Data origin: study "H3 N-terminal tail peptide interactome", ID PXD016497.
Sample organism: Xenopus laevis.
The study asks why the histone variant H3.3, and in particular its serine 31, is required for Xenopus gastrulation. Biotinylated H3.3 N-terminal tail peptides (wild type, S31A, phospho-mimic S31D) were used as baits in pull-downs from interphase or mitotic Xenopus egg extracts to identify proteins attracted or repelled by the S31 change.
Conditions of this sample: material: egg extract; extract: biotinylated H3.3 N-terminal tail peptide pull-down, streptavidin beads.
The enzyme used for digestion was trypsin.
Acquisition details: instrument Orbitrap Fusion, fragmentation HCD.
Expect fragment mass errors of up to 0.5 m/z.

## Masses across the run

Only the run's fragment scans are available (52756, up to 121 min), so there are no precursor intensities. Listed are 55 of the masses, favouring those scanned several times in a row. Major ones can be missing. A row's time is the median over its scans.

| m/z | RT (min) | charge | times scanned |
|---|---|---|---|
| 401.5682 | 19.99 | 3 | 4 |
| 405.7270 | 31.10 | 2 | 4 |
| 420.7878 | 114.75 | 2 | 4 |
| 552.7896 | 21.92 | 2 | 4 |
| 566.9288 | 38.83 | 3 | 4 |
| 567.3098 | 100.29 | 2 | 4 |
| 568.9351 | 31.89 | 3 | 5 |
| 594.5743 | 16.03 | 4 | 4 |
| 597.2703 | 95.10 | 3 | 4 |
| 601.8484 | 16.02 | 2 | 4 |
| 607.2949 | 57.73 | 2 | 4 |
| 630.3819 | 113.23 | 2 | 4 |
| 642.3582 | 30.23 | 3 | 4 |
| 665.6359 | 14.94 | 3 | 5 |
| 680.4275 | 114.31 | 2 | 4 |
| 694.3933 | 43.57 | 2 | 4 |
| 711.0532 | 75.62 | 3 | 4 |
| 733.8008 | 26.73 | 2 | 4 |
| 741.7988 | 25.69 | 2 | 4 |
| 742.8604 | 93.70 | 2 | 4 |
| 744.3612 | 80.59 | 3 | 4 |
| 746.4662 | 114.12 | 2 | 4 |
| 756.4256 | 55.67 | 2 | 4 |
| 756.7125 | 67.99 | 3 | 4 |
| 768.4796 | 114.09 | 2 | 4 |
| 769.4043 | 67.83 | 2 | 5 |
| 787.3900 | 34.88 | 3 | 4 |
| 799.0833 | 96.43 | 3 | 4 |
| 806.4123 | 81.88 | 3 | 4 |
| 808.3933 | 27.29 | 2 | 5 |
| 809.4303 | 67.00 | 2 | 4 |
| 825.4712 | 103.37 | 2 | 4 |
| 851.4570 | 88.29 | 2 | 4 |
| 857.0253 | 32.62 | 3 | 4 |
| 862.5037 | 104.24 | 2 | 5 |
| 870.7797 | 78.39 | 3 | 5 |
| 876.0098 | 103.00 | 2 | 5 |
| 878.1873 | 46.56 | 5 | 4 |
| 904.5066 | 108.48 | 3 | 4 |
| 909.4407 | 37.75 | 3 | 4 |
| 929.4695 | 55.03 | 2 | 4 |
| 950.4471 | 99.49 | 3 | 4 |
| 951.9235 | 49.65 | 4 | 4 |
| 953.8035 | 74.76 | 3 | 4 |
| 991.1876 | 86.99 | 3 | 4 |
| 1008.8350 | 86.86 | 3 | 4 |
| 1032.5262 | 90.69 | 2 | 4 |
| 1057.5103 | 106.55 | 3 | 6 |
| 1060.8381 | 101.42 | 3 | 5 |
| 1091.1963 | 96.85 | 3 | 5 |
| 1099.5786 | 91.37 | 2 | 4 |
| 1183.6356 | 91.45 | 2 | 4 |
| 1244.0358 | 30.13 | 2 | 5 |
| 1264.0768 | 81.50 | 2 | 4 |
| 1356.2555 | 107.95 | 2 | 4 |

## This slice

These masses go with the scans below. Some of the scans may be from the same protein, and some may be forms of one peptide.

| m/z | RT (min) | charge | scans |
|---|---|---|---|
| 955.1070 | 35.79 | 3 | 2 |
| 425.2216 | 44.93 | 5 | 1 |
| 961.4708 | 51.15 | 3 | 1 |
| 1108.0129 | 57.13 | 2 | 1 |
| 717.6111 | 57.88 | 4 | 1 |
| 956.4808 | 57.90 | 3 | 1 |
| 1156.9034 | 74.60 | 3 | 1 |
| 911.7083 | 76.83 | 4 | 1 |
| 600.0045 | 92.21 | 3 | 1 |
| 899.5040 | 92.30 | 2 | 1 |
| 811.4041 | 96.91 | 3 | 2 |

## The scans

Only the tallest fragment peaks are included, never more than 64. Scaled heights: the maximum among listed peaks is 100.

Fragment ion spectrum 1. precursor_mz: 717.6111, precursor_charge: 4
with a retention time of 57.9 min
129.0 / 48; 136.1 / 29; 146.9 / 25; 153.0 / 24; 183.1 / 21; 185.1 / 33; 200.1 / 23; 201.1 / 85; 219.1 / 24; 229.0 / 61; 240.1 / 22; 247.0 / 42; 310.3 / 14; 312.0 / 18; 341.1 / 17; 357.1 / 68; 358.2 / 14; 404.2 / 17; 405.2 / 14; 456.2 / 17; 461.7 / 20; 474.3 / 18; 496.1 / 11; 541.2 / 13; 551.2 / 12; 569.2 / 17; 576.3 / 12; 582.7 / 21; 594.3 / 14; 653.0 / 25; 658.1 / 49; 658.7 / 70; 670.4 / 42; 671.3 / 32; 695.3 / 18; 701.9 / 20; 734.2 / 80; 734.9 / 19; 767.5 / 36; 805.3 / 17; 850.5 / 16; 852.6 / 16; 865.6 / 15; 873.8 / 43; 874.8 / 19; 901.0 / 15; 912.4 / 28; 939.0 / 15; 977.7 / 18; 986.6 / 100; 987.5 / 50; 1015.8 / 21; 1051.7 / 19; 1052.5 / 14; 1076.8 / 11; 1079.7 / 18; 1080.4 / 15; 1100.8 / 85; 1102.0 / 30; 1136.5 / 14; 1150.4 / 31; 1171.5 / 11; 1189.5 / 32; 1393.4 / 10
Assignment: VEQVLVPMPEHSELEIDDHPVAQQK
Confidence in the match: near certain
Fragment assignments:
mz,ion
129.0,y1-H2O
146.9,y1
201.1,a2
229.0,b2
357.1,b3
358.2,b3+i
404.2,y7²⁺
456.2,b4
461.7,y8²⁺
474.3,y4
551.2,b5-H2O
569.2,b5
582.7,y15³⁺
658.1,y17³⁺
670.4,y6
701.9,y18³⁺
734.2,y19³⁺
805.3,y14²⁺
850.5,b15-H2O²⁺
873.8,y15²⁺
986.6,y17²⁺
1100.8,y19²⁺
1150.4,y10 or y20²⁺

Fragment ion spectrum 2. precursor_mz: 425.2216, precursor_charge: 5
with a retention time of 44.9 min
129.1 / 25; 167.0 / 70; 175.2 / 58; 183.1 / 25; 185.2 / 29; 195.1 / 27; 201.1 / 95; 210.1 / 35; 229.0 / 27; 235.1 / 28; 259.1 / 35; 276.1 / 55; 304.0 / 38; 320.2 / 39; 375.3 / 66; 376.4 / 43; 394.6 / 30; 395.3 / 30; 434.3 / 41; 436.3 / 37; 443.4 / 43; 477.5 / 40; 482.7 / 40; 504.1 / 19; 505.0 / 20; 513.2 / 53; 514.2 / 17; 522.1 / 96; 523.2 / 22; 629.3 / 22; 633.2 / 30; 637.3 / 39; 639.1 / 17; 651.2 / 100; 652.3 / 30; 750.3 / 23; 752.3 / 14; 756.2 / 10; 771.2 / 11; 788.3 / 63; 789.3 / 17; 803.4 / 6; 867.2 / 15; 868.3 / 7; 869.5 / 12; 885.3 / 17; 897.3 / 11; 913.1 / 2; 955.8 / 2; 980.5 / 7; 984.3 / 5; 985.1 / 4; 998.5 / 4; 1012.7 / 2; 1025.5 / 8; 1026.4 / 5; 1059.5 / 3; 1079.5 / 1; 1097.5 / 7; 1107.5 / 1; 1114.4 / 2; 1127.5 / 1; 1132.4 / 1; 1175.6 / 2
Assignment: QGQPVEIERTSFIDFVEK
Confidence in the match: very likely
Fragment assignments:
mz,ion
129.1,y1-H2O
276.1,y2
375.3,y3
504.1,y4-H2O
522.1,y4
523.2,y4+i
637.3,y5
639.1,b6
750.3,y6
752.3,b7
897.3,y7
984.3,y8
985.1,y8+i

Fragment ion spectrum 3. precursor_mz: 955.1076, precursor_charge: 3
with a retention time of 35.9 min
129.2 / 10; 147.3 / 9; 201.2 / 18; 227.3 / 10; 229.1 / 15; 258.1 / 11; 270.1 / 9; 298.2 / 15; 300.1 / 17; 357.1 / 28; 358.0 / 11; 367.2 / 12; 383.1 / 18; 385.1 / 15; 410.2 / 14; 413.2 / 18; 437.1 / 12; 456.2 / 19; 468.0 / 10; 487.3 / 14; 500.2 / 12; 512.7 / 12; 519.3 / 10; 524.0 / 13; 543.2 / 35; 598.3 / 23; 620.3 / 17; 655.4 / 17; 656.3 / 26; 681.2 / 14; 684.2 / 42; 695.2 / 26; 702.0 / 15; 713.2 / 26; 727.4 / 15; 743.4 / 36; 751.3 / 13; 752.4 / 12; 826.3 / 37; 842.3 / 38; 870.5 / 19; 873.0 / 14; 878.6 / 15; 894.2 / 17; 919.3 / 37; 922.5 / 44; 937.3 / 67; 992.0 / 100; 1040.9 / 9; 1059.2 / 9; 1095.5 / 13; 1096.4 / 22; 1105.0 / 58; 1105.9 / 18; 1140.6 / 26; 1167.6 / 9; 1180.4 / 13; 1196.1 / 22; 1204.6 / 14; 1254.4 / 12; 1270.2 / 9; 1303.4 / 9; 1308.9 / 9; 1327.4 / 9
Assignment: VEQVQAPEPESSEQEME[+14.0157]DHPVAQQK
Confidence in the match: long shot
Lower-ranked matches: VEQVQAPEPESSEQE[+14.0157]MEDHPVAQQK - long shot; VEQVQAPEPESSE[+14.0157]QEMEDHPVAQQK - long shot
These differ only in where the modification sits.
Fragment assignments for the first candidate:
mz,ion
147.3,y1
201.2,a2
229.1,b2
258.1,y2-NH3
357.1,b3
385.1,y3-H2O
456.2,b4
655.4,b6
727.4,y12²⁺
922.5,y8
992.0,y17²⁺
1105.0,y19²⁺
1140.6,y20²⁺
1204.6,y21²⁺
1254.4,y22²⁺

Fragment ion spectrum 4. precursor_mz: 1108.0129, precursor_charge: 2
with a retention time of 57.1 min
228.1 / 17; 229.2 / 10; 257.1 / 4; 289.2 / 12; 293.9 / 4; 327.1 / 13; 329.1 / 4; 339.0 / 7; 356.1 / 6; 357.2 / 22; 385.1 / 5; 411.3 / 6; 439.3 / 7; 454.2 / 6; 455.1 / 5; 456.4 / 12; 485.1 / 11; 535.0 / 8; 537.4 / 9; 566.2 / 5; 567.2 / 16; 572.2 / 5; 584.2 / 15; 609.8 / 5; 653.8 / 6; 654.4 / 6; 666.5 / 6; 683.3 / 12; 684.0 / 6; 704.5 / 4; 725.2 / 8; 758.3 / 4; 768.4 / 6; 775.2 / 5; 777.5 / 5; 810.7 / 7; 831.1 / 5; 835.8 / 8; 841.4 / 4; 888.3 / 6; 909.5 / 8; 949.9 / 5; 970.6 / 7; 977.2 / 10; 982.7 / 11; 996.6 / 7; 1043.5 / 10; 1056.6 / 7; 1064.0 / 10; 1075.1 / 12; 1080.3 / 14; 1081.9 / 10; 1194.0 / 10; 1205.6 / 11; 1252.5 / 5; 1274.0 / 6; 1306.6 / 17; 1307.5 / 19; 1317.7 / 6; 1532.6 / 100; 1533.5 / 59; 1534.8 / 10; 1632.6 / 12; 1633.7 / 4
Assignment: VEQVQVPEPESSELEMDNR
Confidence in the match: near certain
Fragment assignments:
mz,ion
289.2,y2
329.1,a3
339.0,b3-H2O
357.2,b3
439.3,b4-NH3
456.4,b4
535.0,y4
566.2,b5-H2O
567.2,b5-NH3
584.2,b5
653.8,y11²⁺
666.5,b6-NH3
683.3,b6
777.5,y6
888.3,y7-H2O
909.5,b8
1080.3,y9
1205.6,b11-NH3
1306.6,y11
1532.6,y13
1533.5,y13+i

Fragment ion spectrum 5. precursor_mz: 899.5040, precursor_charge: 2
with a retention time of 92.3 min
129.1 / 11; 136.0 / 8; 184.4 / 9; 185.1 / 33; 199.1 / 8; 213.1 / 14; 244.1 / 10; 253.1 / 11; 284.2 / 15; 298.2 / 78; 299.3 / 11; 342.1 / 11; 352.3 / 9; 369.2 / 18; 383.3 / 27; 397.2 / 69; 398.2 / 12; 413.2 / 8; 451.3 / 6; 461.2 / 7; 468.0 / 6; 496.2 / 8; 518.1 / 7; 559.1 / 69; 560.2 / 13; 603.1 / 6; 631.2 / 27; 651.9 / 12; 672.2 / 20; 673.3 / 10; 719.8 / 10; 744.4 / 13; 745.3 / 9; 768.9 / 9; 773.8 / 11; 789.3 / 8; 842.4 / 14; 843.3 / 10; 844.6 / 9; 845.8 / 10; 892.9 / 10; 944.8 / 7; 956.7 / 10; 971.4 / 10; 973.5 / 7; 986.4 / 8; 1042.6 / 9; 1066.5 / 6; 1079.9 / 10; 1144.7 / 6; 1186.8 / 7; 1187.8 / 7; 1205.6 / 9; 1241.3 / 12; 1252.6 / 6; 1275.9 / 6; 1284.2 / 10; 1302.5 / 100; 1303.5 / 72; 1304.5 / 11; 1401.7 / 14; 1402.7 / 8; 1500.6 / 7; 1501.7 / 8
Assignment: ALIVVPYAEGIIPDEAK
Confidence in the match: near certain
Fragment assignments:
mz,ion
129.1,y1-H2O
136.0,immonium Y
185.1,b2
298.2,b3
369.2,a4
397.2,b4
398.2,b4+i
496.2,b5
559.1,y5
560.2,y5+i
651.9,y12²⁺
672.2,y6
673.3,y6+i
842.4,y8
843.3,y8+i
956.7,b9
971.4,y9
1042.6,y10
1205.6,y11
1302.5,y12
1303.5,y12+i
1401.7,y13
1402.7,y13+i
1500.6,y14

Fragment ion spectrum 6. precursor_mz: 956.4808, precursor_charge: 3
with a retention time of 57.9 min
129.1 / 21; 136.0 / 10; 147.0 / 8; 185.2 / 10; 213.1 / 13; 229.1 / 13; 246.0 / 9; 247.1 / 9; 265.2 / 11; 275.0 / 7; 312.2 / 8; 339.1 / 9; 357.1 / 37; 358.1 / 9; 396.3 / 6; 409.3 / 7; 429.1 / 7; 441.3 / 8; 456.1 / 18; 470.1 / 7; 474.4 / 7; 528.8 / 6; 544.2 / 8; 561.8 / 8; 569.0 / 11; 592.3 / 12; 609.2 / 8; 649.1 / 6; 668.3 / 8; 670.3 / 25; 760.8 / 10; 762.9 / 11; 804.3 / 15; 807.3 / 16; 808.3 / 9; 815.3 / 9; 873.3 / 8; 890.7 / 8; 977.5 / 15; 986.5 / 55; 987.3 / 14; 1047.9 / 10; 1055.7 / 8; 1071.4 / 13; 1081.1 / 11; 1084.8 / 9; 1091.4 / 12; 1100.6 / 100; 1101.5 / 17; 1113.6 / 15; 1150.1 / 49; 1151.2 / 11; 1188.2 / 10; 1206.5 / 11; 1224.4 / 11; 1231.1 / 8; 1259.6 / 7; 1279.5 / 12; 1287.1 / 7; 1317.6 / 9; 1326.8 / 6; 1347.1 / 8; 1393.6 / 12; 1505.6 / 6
The same neutral mass as scan 1, at another charge and at about the same time. Shared peaks include that scan's b3, b4, y1, y4, y6, y15²⁺, y17²⁺ and y19²⁺.
Assignment: VEQVLVPMPEHSELEIDDHPVAQQK
Confidence in the match: near certain
Fragment assignments:
mz,ion
147.0,y1
229.1,b2
275.0,y2
339.1,b3-H2O
357.1,b3
358.1,b3+i
456.1,b4
474.4,y4
561.8,b10²⁺
668.3,b6
670.3,y6
807.3,y7
808.3,y7+i
873.3,y15²⁺
977.5,y17-H2O²⁺
986.5,y17²⁺
1091.4,y19-H2O²⁺ or b19-NH3²⁺
1100.6,y19²⁺
1150.1,y20²⁺
1206.5,y21²⁺
1259.6,b11
1279.5,y11

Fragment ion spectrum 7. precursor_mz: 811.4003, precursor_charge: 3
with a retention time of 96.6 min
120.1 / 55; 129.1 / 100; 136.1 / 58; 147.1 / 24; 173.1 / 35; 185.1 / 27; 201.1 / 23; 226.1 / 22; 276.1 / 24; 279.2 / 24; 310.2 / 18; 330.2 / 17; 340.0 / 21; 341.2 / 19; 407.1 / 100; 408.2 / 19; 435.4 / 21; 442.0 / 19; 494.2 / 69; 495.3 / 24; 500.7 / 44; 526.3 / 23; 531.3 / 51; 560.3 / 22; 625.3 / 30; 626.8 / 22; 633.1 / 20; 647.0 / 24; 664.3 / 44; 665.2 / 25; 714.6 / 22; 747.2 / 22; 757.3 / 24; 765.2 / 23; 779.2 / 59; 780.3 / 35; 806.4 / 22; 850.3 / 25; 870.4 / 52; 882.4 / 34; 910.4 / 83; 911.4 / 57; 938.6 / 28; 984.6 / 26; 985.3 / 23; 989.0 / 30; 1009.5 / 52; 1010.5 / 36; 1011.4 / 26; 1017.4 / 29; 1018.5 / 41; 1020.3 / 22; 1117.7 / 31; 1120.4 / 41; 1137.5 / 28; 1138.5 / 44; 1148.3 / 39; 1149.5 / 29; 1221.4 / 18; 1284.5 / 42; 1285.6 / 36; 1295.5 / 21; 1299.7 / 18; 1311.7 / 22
Assignment: KPSFAPQNFMFQVMDGLSPYK
Confidence in the match: near certain
Fragment assignments:
mz,ion
120.1,immonium F
129.1,y1-H2O
136.1,immonium Y
147.1,y1
226.1,b2
310.2,y2
407.1,y3
408.2,y3+i
494.2,y4
495.3,y4+i
531.3,b5
560.3,y10-H2O²⁺
664.3,y6
779.2,y7
780.3,y7+i
870.4,b8
910.4,y8
911.4,y8+i
1009.5,y9
1010.5,y9+i
1017.4,b9
1137.5,y10
1148.3,b10
1149.5,b10+i
1284.5,y11
1285.6,y11+i
1295.5,b11

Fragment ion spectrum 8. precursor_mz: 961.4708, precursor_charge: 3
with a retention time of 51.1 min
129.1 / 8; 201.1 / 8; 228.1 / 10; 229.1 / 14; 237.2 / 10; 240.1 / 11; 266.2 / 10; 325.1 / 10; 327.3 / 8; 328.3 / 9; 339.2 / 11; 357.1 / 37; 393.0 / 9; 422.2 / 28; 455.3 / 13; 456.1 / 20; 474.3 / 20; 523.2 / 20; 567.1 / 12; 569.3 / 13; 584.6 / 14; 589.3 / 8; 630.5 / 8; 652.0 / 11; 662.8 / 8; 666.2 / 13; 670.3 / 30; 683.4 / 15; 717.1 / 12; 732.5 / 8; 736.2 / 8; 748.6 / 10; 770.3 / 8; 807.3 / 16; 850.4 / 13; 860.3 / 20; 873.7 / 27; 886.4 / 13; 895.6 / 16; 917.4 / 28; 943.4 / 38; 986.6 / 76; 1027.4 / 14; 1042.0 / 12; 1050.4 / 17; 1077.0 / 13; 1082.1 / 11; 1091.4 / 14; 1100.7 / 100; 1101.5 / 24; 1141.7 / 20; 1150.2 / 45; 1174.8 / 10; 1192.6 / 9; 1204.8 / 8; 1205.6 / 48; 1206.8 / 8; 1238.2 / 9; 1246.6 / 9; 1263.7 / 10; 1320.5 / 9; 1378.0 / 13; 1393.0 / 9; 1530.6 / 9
Assignment: VEQVQVPMPEHSELEIDDHPVAQQK
Confidence in the match: near certain
Fragment assignments:
mz,ion
129.1,y1-H2O
201.1,a2
229.1,b2
357.1,b3
456.1,b4 or y4-H2O
474.3,y4
666.2,b6-NH3
670.3,y6
683.4,b6
807.3,y7
873.7,y15²⁺
986.6,y17²⁺
1091.4,y19-H2O²⁺
1100.7,y19²⁺
1150.2,y20²⁺
1263.7,y22²⁺

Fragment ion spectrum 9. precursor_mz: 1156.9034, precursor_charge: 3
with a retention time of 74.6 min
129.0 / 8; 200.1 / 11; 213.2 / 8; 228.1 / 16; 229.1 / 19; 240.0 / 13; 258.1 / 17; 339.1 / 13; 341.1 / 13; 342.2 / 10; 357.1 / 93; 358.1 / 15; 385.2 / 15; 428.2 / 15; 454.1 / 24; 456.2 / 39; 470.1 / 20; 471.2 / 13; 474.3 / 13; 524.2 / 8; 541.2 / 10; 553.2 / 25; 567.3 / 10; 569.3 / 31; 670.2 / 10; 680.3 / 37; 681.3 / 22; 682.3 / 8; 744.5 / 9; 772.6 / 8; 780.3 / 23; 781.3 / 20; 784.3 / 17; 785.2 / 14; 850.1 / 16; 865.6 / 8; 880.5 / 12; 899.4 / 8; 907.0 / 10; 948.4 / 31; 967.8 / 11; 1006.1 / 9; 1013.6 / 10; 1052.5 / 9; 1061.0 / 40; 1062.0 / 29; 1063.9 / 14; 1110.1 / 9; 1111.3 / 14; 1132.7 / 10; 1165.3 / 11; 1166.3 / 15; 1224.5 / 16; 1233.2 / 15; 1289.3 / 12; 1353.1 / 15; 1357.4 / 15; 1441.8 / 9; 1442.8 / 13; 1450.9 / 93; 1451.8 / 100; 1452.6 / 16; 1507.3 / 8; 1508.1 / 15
Assignment: VEQVLPVEQVQVPEPEHSELGMDDNPVAQQK
Confidence in the match: very likely
Fragment assignments:
mz,ion
129.0,y1-H2O
229.1,b2
258.1,y2-NH3
339.1,b3-H2O
357.1,b3
358.1,b3+i
385.2,y3-H2O
428.2,a4
456.2,b4
474.3,y4
569.3,b5
670.2,y6
784.3,y7
899.4,y8
948.4,y17²⁺
1061.0,y19²⁺
1224.5,y22²⁺
1353.1,y24²⁺
1441.8,y26-H2O²⁺
1450.9,y26²⁺
1507.3,y27²⁺

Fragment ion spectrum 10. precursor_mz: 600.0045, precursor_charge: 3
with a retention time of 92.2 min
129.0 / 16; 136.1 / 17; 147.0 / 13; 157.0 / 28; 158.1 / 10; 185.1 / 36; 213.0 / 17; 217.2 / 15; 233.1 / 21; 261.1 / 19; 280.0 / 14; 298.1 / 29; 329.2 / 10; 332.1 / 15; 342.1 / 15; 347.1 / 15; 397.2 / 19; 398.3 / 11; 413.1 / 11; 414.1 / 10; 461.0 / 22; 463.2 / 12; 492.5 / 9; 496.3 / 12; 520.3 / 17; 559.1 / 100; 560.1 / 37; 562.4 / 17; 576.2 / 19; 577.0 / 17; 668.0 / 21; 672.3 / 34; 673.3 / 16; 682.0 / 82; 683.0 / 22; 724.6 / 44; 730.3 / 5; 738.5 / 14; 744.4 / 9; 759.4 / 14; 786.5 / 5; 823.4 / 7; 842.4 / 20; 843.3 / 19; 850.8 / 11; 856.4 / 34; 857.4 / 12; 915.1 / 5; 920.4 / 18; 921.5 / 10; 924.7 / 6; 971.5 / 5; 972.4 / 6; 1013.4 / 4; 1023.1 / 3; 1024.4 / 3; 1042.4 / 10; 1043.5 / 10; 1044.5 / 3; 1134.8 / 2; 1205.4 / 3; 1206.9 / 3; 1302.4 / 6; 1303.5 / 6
Same neutral mass as scan 5, at another charge and at about the same time. The peaks in common include scan 5's b4, b5, y5, y6, y8, y9, y10 and y11.
Assignment: ALIVVPYAEGIIPDEAK
Confidence in the match: near certain
Fragment assignments:
mz,ion
129.0,y1-H2O
136.1,immonium Y
147.0,y1
157.0,a2
185.1,b2
298.1,b3
329.2,y3-H2O
347.1,y3
397.2,b4
496.3,b5
559.1,y5
560.1,y5+i
672.3,y6
673.3,y6+i
842.4,y8
971.5,y9
1013.4,b10
1042.4,y10
1205.4,y11

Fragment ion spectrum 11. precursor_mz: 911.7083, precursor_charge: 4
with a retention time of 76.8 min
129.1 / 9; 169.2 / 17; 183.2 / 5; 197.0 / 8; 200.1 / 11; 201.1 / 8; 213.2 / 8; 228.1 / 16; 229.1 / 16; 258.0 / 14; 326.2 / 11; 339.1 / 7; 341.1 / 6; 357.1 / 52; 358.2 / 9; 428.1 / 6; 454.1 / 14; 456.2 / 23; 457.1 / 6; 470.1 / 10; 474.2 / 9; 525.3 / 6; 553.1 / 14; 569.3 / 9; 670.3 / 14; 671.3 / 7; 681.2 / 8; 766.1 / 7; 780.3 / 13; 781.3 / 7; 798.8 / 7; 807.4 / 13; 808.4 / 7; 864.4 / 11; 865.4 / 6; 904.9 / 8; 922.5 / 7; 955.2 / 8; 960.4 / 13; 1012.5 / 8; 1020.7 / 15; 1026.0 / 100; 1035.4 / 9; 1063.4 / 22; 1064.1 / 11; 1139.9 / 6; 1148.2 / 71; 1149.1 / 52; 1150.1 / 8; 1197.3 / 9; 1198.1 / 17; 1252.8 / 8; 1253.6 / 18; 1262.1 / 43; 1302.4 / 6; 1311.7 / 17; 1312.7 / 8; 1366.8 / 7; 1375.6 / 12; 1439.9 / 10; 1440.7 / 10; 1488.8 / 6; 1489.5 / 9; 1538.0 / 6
Assignment: VEQVLPVEQVQVPEPERFELEMDDHPVAQQK picked at isotope +1
Confidence in the match: long shot
Lower-ranked matches: VEQVLPVEQVQ[+0.9840]VPEPERFELEMDDHPVAQQK - long shot
Fragment assignments for the first candidate:
mz,ion
339.1,b3-H2O
357.1,b3
358.2,b3+i
428.1,a4
456.2,b4
457.1,b4+i
474.2,y4
569.3,b5
670.3,y6
671.3,y6+i
798.8,y20³⁺
807.4,y7
808.4,y7+i
922.5,y8
960.4,y24³⁺
1026.0,y17-H2O²⁺ or y26³⁺
1035.4,y17²⁺
1063.4,y27³⁺
1148.2,y19²⁺
1252.8,y21-H2O²⁺
1375.6,y23²⁺
1439.9,y24²⁺
1489.5,y25²⁺
1538.0,y26²⁺

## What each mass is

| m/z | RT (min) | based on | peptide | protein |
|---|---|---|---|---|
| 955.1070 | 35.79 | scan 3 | VEQVQAPEPESSEQEME[+14.0157]DHPVAQQK (only a guess) | dlgap5.L, if the peptide is right |
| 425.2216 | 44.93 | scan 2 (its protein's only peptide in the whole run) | QGQPVEIERTSFIDFVEK | coe3l.L (rests on one peptide) |
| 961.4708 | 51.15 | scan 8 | VEQVQVPMPEHSELEIDDHPVAQQK | dlgap5.L |
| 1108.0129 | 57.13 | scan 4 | VEQVQVPEPESSELEMDNR | dlgap5.L |
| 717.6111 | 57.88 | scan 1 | VEQVLVPMPEHSELEIDDHPVAQQK | dlgap5.L |
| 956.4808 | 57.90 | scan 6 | VEQVLVPMPEHSELEIDDHPVAQQK | dlgap5.L |
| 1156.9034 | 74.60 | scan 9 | VEQVLPVEQVQVPEPEHSELGMDDNPVAQQK | dlgap5.L |
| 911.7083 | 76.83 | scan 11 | VEQVLPVEQVQVPEPERFELEMDDHPVAQQK picked at isotope +1 (only a guess) | dlgap5.L, if the peptide is right |
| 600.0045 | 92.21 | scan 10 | ALIVVPYAEGIIPDEAK | RRM domain-containing protein (A0A974HP86) |
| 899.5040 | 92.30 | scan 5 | ALIVVPYAEGIIPDEAK | RRM domain-containing protein (A0A974HP86) |
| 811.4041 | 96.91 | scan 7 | KPSFAPQNFMFQVMDGLSPYK | dlgap5.L |

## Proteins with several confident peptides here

- Scans 1, 4, 6, 7, 8 and 9: 5 peptides of Uncharacterized protein LOC735156 isoform X1 (dlgap5.L, A0A8J1LF02). These scans cover residues 293-313, 384-402, 440-464 and 521-576 of its 1599 residues. Scans 3 and 11 may belong here too.